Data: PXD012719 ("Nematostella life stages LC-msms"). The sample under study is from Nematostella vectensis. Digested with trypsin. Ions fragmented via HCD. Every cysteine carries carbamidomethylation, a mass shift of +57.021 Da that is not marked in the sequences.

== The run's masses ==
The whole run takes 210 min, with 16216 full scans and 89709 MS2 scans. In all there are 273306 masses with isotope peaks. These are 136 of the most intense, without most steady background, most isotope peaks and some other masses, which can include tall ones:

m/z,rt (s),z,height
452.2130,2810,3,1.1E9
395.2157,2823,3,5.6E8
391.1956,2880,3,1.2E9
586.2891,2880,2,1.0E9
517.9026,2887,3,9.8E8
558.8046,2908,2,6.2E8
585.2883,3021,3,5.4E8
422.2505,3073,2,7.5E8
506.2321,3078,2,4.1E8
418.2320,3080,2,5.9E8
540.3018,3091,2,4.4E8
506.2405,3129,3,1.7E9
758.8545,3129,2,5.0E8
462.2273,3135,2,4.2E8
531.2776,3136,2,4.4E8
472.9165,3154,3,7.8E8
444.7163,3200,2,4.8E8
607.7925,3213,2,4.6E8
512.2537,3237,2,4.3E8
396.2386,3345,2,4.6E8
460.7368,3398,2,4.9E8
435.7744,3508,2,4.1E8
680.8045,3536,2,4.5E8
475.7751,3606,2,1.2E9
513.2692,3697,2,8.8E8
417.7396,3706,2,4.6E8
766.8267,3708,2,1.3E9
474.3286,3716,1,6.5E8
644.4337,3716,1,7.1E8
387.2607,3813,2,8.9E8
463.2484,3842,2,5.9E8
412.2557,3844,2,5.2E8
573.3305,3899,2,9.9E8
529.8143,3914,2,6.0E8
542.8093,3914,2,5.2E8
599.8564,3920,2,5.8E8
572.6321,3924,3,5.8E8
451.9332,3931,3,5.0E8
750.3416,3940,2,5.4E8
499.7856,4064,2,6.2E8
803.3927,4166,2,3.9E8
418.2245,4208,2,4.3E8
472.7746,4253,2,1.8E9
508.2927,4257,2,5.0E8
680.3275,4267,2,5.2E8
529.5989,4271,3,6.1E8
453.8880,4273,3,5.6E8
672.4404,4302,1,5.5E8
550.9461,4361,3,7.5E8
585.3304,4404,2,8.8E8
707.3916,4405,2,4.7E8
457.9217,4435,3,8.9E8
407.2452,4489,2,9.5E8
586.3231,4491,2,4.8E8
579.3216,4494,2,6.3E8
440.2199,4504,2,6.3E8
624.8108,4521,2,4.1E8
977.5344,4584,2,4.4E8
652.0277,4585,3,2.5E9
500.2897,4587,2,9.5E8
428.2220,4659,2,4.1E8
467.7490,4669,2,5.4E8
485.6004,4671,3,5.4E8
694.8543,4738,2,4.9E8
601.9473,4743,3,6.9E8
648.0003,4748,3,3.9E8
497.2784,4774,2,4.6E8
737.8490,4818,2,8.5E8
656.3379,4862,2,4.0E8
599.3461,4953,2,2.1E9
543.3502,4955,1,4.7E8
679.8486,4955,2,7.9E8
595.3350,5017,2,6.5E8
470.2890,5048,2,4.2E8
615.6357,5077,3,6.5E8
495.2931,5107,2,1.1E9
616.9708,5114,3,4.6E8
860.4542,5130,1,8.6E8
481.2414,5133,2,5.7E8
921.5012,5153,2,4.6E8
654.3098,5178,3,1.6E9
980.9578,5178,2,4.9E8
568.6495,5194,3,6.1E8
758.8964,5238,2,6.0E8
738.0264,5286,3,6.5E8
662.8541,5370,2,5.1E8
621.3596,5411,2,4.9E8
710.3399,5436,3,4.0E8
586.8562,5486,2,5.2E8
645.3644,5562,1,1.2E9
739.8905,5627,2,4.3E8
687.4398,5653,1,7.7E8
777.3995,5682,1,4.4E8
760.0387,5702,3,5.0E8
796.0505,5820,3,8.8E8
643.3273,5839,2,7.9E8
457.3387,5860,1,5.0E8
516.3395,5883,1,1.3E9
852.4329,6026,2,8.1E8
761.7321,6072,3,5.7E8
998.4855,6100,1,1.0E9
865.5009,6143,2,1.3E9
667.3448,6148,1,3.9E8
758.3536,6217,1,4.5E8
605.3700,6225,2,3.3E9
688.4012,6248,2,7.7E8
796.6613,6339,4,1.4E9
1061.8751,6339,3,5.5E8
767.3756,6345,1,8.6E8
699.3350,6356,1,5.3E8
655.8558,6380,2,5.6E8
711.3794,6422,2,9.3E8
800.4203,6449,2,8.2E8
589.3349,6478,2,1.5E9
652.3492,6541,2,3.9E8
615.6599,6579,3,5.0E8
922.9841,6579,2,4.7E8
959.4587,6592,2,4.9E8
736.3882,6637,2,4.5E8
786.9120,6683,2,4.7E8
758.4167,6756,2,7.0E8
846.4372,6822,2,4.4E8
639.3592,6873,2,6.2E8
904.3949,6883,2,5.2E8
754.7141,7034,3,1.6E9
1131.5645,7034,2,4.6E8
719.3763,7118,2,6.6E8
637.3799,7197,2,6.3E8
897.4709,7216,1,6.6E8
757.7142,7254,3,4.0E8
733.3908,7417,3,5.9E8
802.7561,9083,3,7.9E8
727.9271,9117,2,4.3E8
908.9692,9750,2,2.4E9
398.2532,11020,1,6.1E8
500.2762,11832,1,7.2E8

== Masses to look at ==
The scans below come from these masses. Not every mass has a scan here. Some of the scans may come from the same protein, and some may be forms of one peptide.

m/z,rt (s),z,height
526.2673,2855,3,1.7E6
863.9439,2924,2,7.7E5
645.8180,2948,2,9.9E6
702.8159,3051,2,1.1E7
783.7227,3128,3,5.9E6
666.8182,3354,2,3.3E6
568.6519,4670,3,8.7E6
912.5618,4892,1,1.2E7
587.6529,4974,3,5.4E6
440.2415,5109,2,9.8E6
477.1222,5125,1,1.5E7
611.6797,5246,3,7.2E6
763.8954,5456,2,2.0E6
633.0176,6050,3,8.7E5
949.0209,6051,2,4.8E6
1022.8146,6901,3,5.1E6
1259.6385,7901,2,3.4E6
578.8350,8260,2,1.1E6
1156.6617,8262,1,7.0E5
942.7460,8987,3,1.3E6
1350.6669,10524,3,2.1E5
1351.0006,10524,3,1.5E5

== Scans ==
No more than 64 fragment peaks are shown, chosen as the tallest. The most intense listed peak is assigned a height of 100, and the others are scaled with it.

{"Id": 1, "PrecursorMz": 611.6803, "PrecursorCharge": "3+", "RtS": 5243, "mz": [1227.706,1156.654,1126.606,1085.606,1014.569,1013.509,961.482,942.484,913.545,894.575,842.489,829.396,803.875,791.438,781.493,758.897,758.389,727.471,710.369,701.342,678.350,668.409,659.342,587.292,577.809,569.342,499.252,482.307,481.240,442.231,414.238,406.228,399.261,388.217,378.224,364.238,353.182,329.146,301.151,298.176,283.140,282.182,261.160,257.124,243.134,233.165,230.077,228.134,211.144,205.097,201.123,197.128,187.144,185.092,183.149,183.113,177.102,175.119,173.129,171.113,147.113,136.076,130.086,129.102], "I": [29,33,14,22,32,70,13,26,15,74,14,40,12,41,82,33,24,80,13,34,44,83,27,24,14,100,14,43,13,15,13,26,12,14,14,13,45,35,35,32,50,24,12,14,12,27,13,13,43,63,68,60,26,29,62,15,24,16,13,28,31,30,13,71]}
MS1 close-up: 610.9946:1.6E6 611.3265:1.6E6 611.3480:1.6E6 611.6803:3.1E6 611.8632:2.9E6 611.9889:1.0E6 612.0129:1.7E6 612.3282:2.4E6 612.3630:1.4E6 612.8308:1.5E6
Annotation: y1 (147.113) | y6 (727.471) | y6++ (364.238) | y7 (842.489) | y8 (913.545) | y9 (1014.569) | y10 (1085.606) | y11 (1156.654) | y12 (1227.706) | b2 (205.097) | y1-H2O (129.102) | y1-NH3 (130.086) | a2 (177.102)
Possible sequences:
#1 FGVTTVAAATADPLEIKK with an M+1 precursor | almost certain
From: SAP domain-containing protein (NEMVEDRAFT_v1g238362, A7RHS5)

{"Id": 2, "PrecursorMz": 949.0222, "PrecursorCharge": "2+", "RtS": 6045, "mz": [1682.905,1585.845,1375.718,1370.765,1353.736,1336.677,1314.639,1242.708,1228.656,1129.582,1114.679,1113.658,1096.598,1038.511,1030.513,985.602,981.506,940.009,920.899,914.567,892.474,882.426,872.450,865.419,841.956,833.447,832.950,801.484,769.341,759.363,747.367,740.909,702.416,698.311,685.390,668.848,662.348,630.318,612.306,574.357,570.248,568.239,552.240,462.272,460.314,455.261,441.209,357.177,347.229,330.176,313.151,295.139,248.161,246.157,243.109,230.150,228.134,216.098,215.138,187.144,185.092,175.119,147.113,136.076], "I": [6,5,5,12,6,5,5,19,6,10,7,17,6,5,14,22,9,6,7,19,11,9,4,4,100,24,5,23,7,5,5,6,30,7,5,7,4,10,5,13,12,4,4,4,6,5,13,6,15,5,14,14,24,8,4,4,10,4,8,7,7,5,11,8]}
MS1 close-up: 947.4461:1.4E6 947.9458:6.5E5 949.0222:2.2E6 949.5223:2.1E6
Annotation: y1 (147.113) | y2 (248.161) | y3 (347.229) | y4 (460.314) | y5 (574.357) | y6 (702.416) | y7 (801.484) | y8 (914.567) | y9 (985.602) | y10 (1113.658) | y11 (1242.708) | y12 (1370.765) | y14 (1585.845) | y15 (1682.905) | y15++ (841.956) | y16++ (892.474) | b2 (215.138) | y2-H2O (230.150) | y6-NH3 (685.390) | y12-NH3 (1353.736) | y13-H2O++ (740.909) | y15-H2O++ (832.950) | y15-NH3++ (833.447) | a2 (187.144) | parent-H2O++ (940.009) | internal-PS (185.092) | internal-SQ (216.098) | internal-VQ (228.134) | internal-QN (243.109) | internal-PSQ-H2O (295.139) | internal-PSQ (313.151) | internal-PSQQ (441.209) | internal-LVQN (455.261) | internal-PSQQE (570.248) | internal-PSQQEQ (698.311)
Possible sequences:
#1 LTPSQQEQALVQNLVTK | almost certain
From: DZF domain-containing protein (NEMVEDRAFT_v1g123730, A7SMG3)

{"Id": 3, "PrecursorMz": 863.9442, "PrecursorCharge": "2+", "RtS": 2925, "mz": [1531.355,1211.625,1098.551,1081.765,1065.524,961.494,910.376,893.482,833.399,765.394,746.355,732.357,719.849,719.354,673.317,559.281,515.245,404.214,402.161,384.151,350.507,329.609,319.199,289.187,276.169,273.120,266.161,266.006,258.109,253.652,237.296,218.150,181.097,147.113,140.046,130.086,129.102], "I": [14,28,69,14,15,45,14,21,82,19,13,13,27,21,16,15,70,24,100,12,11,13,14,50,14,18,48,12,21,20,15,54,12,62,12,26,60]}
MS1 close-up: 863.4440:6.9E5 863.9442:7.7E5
Annotation: y1 (147.113) | y2 (218.150) | y3 (289.187) | y4 (404.214) | y9 (833.399) | y10 (961.494) | y11 (1098.551) | y12 (1211.625) | b3 (273.120) | b4 (402.161) | b5 (515.245) | b7 (765.394) | b8 (893.482) | b10 (1065.524) | b14++ (719.354) | y1-H2O (129.102) | y1-NH3 (130.086) | b4-H2O (384.151) | b15-NH3++ (746.355) | internal-QE (258.109) | internal-HK (266.161) | b14++ 13C (719.849)
Possible sequences:
#1 SGQEIIHKGDSAVDAAK with an M+1 precursor | almost certain
From: NADH dehydrogenase [ubiquinone] iron-sulfur protein 4, mitochondrial (NEMVEDRAFT_v1g236104, A7SYP5)

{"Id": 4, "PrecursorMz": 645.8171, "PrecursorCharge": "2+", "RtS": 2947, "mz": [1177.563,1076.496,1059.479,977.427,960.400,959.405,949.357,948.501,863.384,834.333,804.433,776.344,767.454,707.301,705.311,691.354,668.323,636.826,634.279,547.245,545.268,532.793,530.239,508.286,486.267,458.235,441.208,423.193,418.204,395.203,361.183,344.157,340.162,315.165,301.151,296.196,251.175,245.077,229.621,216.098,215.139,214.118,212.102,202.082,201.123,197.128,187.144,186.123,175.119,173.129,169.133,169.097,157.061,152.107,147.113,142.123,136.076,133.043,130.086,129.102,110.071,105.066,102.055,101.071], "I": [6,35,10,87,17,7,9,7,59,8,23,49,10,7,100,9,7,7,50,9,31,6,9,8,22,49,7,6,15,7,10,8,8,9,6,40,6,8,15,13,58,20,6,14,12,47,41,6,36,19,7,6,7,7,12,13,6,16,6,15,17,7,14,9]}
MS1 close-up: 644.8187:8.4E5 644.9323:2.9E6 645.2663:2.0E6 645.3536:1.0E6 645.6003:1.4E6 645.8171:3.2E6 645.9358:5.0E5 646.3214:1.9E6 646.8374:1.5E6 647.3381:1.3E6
Annotation: y1 (175.119) | y3 (418.204) | y4 (547.245) | y5 (634.279) | y6 (705.311) | y8 (863.384) | y9 (977.427) | y10 (1076.496) | b2 (215.139) | y6-H2O++ (344.157) | y8-H2O++ (423.193) | y9-NH3 (960.400) | y10-NH3++ (530.239) | b2-H2O (197.128) | b3-H2O (296.196) | a2 (187.144) | internal-TV-CO (173.129) | internal-VN-CO (186.123) | internal-TV (201.123) | internal-NS (202.082) | internal-VN (214.118) | internal-VNS (301.151) | internal-TVN (315.165) | immonium E (102.055)
Possible sequences:
#1 LTVNSAASENER | almost certain
From: SAP domain-containing protein (NEMVEDRAFT_v1g238362, A7RHS5)

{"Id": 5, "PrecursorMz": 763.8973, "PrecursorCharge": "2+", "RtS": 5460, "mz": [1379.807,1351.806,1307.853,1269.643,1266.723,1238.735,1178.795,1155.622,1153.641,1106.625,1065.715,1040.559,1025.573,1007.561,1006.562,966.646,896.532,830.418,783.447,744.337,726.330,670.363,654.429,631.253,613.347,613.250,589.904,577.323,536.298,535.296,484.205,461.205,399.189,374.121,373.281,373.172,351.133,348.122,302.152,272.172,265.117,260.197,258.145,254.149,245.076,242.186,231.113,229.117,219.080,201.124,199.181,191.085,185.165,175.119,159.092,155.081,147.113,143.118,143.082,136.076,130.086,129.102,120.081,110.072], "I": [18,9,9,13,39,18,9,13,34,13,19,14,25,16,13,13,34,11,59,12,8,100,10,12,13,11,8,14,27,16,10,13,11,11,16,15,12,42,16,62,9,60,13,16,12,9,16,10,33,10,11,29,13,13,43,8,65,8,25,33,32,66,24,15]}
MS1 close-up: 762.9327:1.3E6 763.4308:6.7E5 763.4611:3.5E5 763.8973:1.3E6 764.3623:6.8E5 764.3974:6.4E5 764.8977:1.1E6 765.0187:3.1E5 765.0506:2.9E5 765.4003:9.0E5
Annotation: y1 (175.119) | y2 (272.172) | y5 (613.347) | y6 (670.363) | y7 (783.447) | y8 (896.532) | y9 (1025.573) | y11 (1269.643) | b3 (258.145) | b4 (373.172) | b6 (631.253) | b7 (744.337) | y9-H2O (1007.561) | b5-H2O (484.205) | b6-H2O (613.250) | b7-H2O (726.330) | internal-DEE (374.121)
Possible sequences:
#1 SGLDEELIGNNIPR | almost certain
From: Cytochrome c oxidase assembly protein COX15 homolog (NEMVEDRAFT_v1g82762, A7RII8)

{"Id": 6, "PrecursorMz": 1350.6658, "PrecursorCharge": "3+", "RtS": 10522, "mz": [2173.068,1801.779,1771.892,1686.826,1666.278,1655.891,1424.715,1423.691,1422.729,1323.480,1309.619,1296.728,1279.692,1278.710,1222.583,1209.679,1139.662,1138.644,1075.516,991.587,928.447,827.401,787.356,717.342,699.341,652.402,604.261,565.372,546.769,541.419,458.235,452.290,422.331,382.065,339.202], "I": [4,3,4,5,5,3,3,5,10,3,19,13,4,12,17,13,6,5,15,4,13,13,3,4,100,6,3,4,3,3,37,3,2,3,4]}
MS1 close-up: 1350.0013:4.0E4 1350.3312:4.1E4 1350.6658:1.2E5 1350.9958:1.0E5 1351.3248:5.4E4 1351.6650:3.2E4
Annotation: y4 (458.235) | y7 (699.341) | y8 (827.401) | y9 (928.447) | y10 (1075.516) | y11 (1222.583) | y12 (1309.619) | y15 (1686.826) | b3 (339.202) | b4 (452.290) | b5 (565.372) | b6 (652.402) | b9 (991.587) | b10 (1138.644) | b11 (1209.679) | b12 (1296.728) | b15 (1655.891) | b12-H2O (1278.710) | b12-NH3 (1279.692) | internal-PYVDE (604.261) | internal-PYVDEL (717.342)
Possible sequences:
#1 IPQILSPELFASPYVDELSMMTYLSFFTQPGSPGER with an M+2 precursor | almost certain
From: Calponin-homology (CH) domain-containing protein (NEMVEDRAFT_v1g240553, A7RTE6)

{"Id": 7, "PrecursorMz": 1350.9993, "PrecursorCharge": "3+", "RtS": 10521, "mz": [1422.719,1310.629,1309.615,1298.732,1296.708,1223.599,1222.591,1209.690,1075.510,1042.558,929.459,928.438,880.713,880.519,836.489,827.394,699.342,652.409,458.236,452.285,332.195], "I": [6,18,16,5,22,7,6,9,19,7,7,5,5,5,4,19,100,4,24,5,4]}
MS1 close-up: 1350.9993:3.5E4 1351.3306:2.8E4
Annotation: y4 (458.236) | y7 (699.342) | y8 (827.394) | y9 (928.438) | y10 (1075.510) | y11 (1222.591) | y12 (1309.615) | y13 (1422.719) | b4 (452.285) | b6 (652.409) | b11 (1209.690) | b12 (1296.708) | internal-LFA (332.195) | y11 13C (1223.599) | y12 13C (1310.629)
Possible sequences:
#1 IPQILSPELFASPYVDELSMMTYLSFFTQPGSPGER with an M+3 precursor | highly likely
From: Calponin-homology (CH) domain-containing protein (NEMVEDRAFT_v1g240553, A7RTE6)

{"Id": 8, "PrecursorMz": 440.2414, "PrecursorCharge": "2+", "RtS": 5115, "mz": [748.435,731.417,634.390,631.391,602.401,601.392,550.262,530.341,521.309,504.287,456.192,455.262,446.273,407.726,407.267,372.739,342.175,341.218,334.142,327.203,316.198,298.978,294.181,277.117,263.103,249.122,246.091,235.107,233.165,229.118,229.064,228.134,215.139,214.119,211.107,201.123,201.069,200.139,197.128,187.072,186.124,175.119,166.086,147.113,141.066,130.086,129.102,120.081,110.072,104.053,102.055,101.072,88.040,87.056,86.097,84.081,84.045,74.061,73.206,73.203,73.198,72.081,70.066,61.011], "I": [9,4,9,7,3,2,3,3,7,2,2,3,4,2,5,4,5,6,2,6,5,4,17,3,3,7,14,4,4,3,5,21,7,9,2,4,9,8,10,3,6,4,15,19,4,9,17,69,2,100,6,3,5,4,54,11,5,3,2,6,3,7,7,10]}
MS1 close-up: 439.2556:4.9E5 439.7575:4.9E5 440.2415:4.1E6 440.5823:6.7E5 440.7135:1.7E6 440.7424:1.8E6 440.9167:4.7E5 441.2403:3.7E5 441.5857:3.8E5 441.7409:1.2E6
Annotation: y1 (147.113) | y2 (294.181) | y3 (407.267) | y4 (521.309) | y5 (634.390) | y6 (748.435) | b2 (246.091) | y1-H2O (129.102) | y1-NH3 (130.086) | y4-NH3 (504.287) | b2-NH3 (229.064) | b4-NH3 (456.192) | internal-NL-CO (200.139) | internal-NL (228.134) | internal-LNI (341.218) | internal-NLN (342.175) | internal-NLNI (455.262) | immonium K-NH3 (84.081) | immonium L/I (86.097) | immonium N (87.056) | immonium M (104.053) | immonium F (120.081)
Possible sequences:
#1 MNLNIFK | almost certain
From: Large ribosomal subunit protein eL24 (NEMVEDRAFT_v1g221272, A7T293)

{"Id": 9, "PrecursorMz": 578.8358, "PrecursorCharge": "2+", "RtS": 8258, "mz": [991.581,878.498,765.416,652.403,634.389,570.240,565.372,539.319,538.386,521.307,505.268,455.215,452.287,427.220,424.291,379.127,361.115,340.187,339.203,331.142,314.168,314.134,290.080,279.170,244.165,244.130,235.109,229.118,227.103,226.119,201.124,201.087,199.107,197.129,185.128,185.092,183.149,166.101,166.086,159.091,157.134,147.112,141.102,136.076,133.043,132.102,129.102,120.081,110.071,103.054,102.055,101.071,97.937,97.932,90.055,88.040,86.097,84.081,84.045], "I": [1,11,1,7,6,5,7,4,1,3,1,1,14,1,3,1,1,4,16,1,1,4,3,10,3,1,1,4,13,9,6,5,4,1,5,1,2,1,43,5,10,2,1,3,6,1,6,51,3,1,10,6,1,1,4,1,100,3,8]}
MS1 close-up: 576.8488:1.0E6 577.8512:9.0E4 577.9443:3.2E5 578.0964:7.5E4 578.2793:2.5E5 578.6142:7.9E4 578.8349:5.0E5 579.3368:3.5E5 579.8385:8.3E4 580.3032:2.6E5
Annotation: y1 (166.086) | y2 (279.170) | y4 (505.268) | b3 (339.203) | b4 (452.287) | b5 (565.372) | b6 (652.403) | b8 (878.498) | b9 (991.581) | b6-H2O (634.389) | a2 (183.149) | a4 (424.291) | internal-SP (185.092) | internal-PE-CO (199.107) | internal-LS (201.124) | internal-PQ (226.119) | internal-PE (227.103) | internal-SPE (314.134) | internal-PEL (340.187) | internal-LSPE (427.220) | internal-PQILS (539.319) | immonium E-H2O (84.045) | immonium L/I (86.097) | immonium Q (101.071) | immonium E (102.055) | immonium F (120.081)
Possible sequences:
#1 IPQILSPELF | almost certain
From: Calponin-homology (CH) domain-containing protein (NEMVEDRAFT_v1g240553, A7RTE6)

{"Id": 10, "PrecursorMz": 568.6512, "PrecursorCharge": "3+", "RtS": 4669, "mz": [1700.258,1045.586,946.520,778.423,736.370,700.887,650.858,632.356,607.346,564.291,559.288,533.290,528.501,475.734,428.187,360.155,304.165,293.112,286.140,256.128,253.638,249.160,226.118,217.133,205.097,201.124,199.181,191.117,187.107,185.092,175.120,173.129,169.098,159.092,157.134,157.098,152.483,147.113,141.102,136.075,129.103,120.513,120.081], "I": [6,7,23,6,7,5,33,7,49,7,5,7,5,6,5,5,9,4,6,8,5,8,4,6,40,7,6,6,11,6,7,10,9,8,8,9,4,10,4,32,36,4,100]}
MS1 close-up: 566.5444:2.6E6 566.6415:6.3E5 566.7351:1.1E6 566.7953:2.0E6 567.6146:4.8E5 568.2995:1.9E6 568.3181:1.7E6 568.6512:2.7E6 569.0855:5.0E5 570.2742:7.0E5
Annotation: y1 (147.113) | y4 (533.290) | y5 (632.356) | y8 (946.520) | y9 (1045.586) | y11++ (607.346) | y12++ (650.858) | y15++ (778.423) | b2 (205.097) | b3 (304.165) | y1-H2O (129.103) | internal-PA-CO (141.102) | internal-GV (157.098) | internal-PA (169.098) | internal-SP (185.092) | internal-VS (187.107) | internal-SPA (256.128) | immonium F (120.081)
Possible sequences:
#1 FGVVSPAVSNIVEKEK with an M+1 precursor | almost certain
From: SAP domain-containing protein (NEMVEDRAFT_v1g238362, A7RHS5)

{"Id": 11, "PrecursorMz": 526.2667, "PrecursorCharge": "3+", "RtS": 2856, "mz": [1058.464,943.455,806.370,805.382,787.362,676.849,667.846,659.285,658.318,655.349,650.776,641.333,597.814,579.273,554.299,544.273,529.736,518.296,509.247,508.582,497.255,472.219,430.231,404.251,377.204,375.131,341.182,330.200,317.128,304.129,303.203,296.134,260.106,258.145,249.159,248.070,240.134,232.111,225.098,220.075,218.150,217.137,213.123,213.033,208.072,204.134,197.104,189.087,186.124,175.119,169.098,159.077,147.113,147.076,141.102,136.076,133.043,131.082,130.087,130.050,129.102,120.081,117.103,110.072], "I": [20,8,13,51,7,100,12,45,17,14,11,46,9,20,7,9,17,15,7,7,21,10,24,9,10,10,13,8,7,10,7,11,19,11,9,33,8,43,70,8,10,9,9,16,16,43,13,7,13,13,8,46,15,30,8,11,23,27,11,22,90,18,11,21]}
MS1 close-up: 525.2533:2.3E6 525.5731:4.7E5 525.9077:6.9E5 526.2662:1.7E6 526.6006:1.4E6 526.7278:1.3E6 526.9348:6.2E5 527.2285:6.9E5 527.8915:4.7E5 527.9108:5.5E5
Annotation: y1 (175.119) | y6++ (330.200) | y10++ (554.299) | y11++ (597.814) | y12++ (641.333) | y13++ (676.849) | y14+++ (497.255) | b2 (225.098) | b3 (296.134) | y13-H2O++ (667.846) | a2 (197.104) | immonium H (110.072) | immonium F (120.081)
Possible sequences:
#1 SHASSFTAEGTGIRR | highly likely
From: Calponin-homology (CH) domain-containing protein (NEMVEDRAFT_v1g240553, A7RTE6)

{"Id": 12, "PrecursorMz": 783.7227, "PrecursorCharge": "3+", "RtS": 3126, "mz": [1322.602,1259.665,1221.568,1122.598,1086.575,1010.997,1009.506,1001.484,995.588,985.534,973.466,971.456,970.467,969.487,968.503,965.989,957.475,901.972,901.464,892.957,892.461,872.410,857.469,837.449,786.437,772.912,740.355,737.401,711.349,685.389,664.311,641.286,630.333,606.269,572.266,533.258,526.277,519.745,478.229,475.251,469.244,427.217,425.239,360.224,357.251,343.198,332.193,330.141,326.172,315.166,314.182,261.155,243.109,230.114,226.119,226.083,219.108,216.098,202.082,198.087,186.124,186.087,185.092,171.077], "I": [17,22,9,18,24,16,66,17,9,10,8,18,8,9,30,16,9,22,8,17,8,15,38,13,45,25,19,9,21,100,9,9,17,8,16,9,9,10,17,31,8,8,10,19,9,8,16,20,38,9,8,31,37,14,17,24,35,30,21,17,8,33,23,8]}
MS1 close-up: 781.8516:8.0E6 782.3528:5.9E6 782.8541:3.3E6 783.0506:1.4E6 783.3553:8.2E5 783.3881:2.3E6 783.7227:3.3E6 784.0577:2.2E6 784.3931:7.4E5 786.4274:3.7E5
Annotation: y2 (261.155) | y3 (360.224) | y4 (475.251) | y6 (685.389) | y6++ (343.198) | y7 (786.437) | y8 (857.469) | y9 (985.534) | y10 (1086.575) | b8 (872.410) | b9 (973.466) | y9-NH3 (968.503) | b6-H2O (641.286) | b7-H2O (740.355) | b9-H2O++ (478.229) | b11-H2O++ (572.266) | internal-GKQ (314.182) | internal-VNT (315.166) | internal-PID (326.172) | internal-PIDV (425.239) | internal-TPID (427.217)
Possible sequences:
#1 ETGKQDVNTTSTTQATPIDVNK with an M+1 precursor | highly likely
From: SAP domain-containing protein (NEMVEDRAFT_v1g238362, A7RHS5)

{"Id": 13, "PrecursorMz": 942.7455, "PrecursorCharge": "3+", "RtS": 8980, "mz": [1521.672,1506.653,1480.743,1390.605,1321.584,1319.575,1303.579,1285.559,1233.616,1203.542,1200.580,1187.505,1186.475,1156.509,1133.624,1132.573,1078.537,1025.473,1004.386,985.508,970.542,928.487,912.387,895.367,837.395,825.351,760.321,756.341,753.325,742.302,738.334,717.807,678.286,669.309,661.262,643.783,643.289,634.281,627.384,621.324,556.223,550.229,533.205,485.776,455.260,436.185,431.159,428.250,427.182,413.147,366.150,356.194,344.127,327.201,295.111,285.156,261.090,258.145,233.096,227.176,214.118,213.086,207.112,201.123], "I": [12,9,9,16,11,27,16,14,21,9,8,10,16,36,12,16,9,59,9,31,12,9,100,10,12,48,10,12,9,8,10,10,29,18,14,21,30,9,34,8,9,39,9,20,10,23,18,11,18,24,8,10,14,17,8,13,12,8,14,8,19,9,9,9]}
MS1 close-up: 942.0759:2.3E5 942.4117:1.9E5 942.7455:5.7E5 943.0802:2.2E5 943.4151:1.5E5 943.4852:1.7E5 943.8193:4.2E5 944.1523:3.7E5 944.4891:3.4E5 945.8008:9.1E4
Annotation: y3 (436.185) | y4 (550.229) | y5 (678.286) | y6 (825.351) | y7 (912.387) | y8 (1025.473) | y9 (1156.509) | y10 (1319.575) | y11 (1390.605) | y12 (1521.672) | b2 (261.090) | b7 (760.321) | b9 (1004.386) | b12 (1303.579) | y2-H2O (258.145) | y4-NH3 (533.205) | y7-NH3 (895.367) | b3-H2O (344.127) | b4-H2O (431.159) | b7-H2O (742.302) | b12-H2O (1285.559) | a2 (233.096) | internal-LS (201.123) | internal-PD (213.086) | internal-YM (295.111) | internal-MAY (366.150) | internal-PDVD (427.182) | internal-PDVDE (556.223) | internal-PDVDEL (669.309)
Possible sequences:
#1 EMTSPDVDELSVMAYMLSFQNCEK with an M+2 precursor | almost certain
From: Calponin-homology (CH) domain-containing protein (NEMVEDRAFT_v1g240553, A7RTE6)

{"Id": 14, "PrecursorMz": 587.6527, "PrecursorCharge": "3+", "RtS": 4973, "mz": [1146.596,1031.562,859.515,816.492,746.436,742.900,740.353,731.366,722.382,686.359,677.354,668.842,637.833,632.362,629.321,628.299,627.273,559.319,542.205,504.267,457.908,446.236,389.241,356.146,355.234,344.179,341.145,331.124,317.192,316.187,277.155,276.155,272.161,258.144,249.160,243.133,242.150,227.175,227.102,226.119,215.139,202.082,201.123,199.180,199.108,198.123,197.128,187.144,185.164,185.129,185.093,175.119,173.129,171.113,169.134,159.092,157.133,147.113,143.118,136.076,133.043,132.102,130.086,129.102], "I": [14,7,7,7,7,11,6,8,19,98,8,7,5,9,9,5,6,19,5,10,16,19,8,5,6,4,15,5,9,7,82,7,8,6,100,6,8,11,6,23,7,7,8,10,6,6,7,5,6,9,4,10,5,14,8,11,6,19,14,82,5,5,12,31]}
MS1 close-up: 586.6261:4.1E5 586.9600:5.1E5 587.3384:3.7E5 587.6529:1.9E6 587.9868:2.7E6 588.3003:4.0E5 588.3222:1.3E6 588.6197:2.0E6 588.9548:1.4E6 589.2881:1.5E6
Annotation: y1 (147.113) | y2 (276.155) | y3 (389.241) | y4 (504.267) | y5 (632.362) | y7 (816.492) | y9 (1031.562) | y10 (1146.596) | y11++ (637.833) | y12++ (686.359) | y12+++ (457.908) | y13++ (742.900) | b2 (277.155) | y1-H2O (129.102) | y1-NH3 (130.086) | y2-H2O (258.144) | y11-NH3++ (629.321) | y12-H2O++ (677.354) | a2 (249.160) | internal-AI-CO (157.133) | internal-AI (185.129) | internal-PQ-CO (198.123) | internal-LE-CO (215.139) | internal-PQ (226.119) | internal-LE (243.133) | internal-QDS (331.124) | internal-PQD (341.145) | internal-PQDSQA (627.273) | immonium Y (136.076)
Possible sequences:
#1 LYIPQDSQAIKDLEK | almost certain
From: SSD domain-containing protein (NEMVEDRAFT_v1g212182, A7SH24)
Further peaks fit a co-eluting peptide: GLTPEEADTQYLEAAR (3+, m/z 588.62): b2 (171.113) | y1 (175.119) | b3 (272.161) | y3 (317.192) | y4 (446.236) | y5 (559.319) | y6 (722.382)

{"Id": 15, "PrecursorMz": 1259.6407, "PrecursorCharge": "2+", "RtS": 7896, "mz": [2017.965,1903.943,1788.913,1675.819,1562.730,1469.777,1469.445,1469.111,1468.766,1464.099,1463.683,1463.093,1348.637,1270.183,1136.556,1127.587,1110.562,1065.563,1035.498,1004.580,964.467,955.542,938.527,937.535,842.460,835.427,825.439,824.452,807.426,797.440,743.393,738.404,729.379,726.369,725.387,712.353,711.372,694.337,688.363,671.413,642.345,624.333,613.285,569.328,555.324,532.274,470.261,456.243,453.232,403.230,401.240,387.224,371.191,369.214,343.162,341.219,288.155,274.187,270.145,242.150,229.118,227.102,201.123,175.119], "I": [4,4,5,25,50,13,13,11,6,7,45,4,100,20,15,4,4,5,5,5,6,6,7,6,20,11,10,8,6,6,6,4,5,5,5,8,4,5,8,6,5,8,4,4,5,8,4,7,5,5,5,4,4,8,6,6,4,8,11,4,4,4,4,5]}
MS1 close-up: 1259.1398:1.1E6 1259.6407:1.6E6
Annotation: y1 (175.119) | y2 (274.187) | y3 (403.230) | y4 (532.274) | y6 (688.363) | y7 (835.427) | y8 (964.467) | y9 (1035.498) | y10 (1136.556) | y12 (1348.637) | y14 (1562.730) | y15 (1675.819) | y16 (1788.913) | y18 (2017.965) | b2 (201.123) | b3 (288.155) | b4 (387.224) | b7 (729.379) | b8 (842.460) | b9 (955.542) | b3-H2O (270.145) | b4-H2O (369.214) | b7-H2O (711.372) | b7-NH3 (712.353) | b8-H2O (824.452) | b8-NH3 (825.439) | b9-H2O (937.535) | b9-NH3 (938.527) | internal-LD (229.118) | internal-NLI (341.219) | internal-LDN (343.162) | internal-TSVL (401.240) | internal-LDNL (456.243)
Possible sequences:
#1 VTSVLDNLIVDPDTAEFGVEEVR with an M+1 precursor | almost certain
From: DZF domain-containing protein (NEMVEDRAFT_v1g123730, A7SMG3)

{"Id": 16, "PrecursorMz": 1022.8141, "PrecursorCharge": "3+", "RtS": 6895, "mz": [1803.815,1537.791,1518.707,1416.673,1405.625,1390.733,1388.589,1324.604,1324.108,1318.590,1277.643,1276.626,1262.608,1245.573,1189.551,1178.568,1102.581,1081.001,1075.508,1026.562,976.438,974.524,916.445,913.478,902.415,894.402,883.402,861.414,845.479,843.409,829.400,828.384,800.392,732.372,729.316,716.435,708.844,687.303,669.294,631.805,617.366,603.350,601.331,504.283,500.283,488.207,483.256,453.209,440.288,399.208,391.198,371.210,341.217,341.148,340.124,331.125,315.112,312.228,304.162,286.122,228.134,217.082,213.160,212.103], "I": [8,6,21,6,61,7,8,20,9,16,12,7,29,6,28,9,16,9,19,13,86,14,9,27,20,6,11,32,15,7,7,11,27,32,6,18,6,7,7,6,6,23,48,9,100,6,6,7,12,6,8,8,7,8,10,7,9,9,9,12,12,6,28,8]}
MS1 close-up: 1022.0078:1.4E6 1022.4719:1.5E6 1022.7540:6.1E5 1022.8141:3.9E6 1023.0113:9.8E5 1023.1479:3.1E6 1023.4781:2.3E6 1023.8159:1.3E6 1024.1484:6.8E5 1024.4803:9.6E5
Annotation: y2 (304.162) | y4 (500.283) | y5 (601.331) | y6 (732.372) | y7 (861.414) | y8 (976.438) | y9 (1075.508) | y10 (1189.551) | y11 (1318.590) | y12 (1405.625) | y13 (1518.707) | y16 (1803.815) | y16++ (902.415) | b2 (213.160) | b3 (312.228) | b4 (440.288) | b5 (603.350) | b6 (716.435) | b7 (845.479) | b8 (974.524) | b9 (1102.581) | b10 (1262.608) | b12 (1416.673) | y4-NH3 (483.256) | y7-H2O (843.409) | y12-NH3 (1388.589) | b10-NH3 (1245.573) | internal-SE (217.082) | internal-VQ (228.134) | internal-PGM (286.122) | internal-CPG (315.112) | internal-SEN (331.125) | internal-IVQ (341.217) | internal-VQY (391.198) | internal-PGMI (399.208) | internal-IVQY (504.283)
Possible sequences:
#1 VIVQYLEEQCPGMISENVDEMTPVER with an M+1 precursor | almost certain
From: Calponin-homology (CH) domain-containing protein (NEMVEDRAFT_v1g240553, A7RTE6)

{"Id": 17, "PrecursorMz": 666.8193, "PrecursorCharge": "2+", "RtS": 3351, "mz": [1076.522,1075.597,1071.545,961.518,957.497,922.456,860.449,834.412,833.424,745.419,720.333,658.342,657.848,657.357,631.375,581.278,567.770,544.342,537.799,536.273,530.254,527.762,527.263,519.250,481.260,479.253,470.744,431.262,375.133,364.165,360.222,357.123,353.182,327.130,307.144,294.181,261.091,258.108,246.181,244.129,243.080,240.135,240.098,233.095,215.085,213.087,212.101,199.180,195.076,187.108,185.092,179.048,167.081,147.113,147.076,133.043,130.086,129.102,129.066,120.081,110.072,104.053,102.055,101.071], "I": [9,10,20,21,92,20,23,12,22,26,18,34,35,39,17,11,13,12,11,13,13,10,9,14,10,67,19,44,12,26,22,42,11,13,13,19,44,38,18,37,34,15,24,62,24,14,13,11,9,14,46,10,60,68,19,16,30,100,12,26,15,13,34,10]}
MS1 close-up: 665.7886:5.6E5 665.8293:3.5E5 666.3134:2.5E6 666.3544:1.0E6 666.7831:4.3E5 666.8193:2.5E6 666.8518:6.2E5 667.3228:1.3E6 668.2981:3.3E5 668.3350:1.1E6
Annotation: y1 (147.113) | y2 (246.181) | y3 (360.222) | y4 (431.262) | y5 (544.342) | y6 (631.375) | y7 (745.419) | y8 (860.449) | y9 (957.497) | y9++ (479.253) | y10 (1071.545) | y10++ (536.273) | b2 (261.091) | b3 (375.133) | y1-H2O (129.102) | y1-NH3 (130.086) | y9-NH3++ (470.744) | y10-H2O++ (527.263) | y10-NH3++ (527.762) | b2-H2O (243.080) | b3-H2O (357.123) | a1 (102.055) | a2 (233.095) | internal-PD-CO (185.092) | internal-NP (212.101) | internal-PD (213.087) | internal-NPD (327.130) | immonium M (104.053)
Possible sequences:
#1 EMNPDNSIANVK with an M+1 precursor | almost certain
From: Calponin-homology (CH) domain-containing protein (NEMVEDRAFT_v1g240553, A7RTE6)

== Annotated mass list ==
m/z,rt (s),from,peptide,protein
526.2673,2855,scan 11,SHASSFTAEGTGIRR,Calponin-homology (CH) domain-containing protein (A7RTE6)
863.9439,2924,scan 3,SGQEIIHKGDSAVDAAK with an M+1 precursor,"NADH dehydrogenase [ubiquinone] iron-sulfur protein 4, mitochondrial (A7SYP5)"
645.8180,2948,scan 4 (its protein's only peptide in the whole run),LTVNSAASENER,SAP domain-containing protein (A7RHS5) (rests on one peptide)
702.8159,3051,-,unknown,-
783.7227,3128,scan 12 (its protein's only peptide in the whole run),ETGKQDVNTTSTTQATPIDVNK with an M+1 precursor,SAP domain-containing protein (A7RHS5) (rests on one peptide)
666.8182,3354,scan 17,EMNPDNSIANVK with an M+1 precursor,Calponin-homology (CH) domain-containing protein (A7RTE6)
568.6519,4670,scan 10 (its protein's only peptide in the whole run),FGVVSPAVSNIVEKEK with an M+1 precursor,SAP domain-containing protein (A7RHS5) (rests on one peptide)
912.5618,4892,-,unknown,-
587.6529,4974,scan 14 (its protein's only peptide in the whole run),LYIPQDSQAIKDLEK,SSD domain-containing protein (A7SH24) (rests on one peptide)
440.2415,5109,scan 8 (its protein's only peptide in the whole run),MNLNIFK,Large ribosomal subunit protein eL24 (A7T293) (rests on one peptide)
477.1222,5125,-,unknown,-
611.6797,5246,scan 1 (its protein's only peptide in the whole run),FGVTTVAAATADPLEIKK with an M+1 precursor,SAP domain-containing protein (A7RHS5) (rests on one peptide)
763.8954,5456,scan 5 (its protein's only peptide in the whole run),SGLDEELIGNNIPR,Cytochrome c oxidase assembly protein COX15 homolog (A7RII8) (rests on one peptide)
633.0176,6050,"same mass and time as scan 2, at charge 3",LTPSQQEQALVQNLVTK,DZF domain-containing protein (A7SMG3)
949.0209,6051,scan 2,LTPSQQEQALVQNLVTK,DZF domain-containing protein (A7SMG3)
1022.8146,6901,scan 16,VIVQYLEEQCPGMISENVDEMTPVER with an M+1 precursor,Calponin-homology (CH) domain-containing protein (A7RTE6)
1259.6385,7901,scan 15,VTSVLDNLIVDPDTAEFGVEEVR with an M+1 precursor,DZF domain-containing protein (A7SMG3)
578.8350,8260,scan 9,IPQILSPELF,Calponin-homology (CH) domain-containing protein (A7RTE6)
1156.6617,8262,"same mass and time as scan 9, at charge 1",IPQILSPELF,Calponin-homology (CH) domain-containing protein (A7RTE6)
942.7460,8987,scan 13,EMTSPDVDELSVMAYMLSFQNCEK with an M+2 precursor,Calponin-homology (CH) domain-containing protein (A7RTE6)
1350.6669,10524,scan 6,IPQILSPELFASPYVDELSMMTYLSFFTQPGSPGER with an M+2 precursor,Calponin-homology (CH) domain-containing protein (A7RTE6)
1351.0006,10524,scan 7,IPQILSPELFASPYVDELSMMTYLSFFTQPGSPGER with an M+3 precursor,Calponin-homology (CH) domain-containing protein (A7RTE6)

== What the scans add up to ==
- Scans 1, 4, 10 and 12: 4 peptides of SAP domain-containing protein (NEMVEDRAFT_v1g238362, A7RHS5). These scans cover residues 128-139, 170-191, 199-214 and 222-239 of its 460 residues.
- Scans 2 and 15: 2 peptides of DZF domain-containing protein (NEMVEDRAFT_v1g123730, A7SMG3). These scans cover residues 10-49 of its 339 residues.
- Scans 6, 7, 9, 11, 13, 16 and 17: 6 peptides of Calponin-homology (CH) domain-containing protein (NEMVEDRAFT_v1g240553, A7RTE6). These scans cover residues 201-212, 224-259, 286-311, 333-356 and 359-373 of its 1542 residues.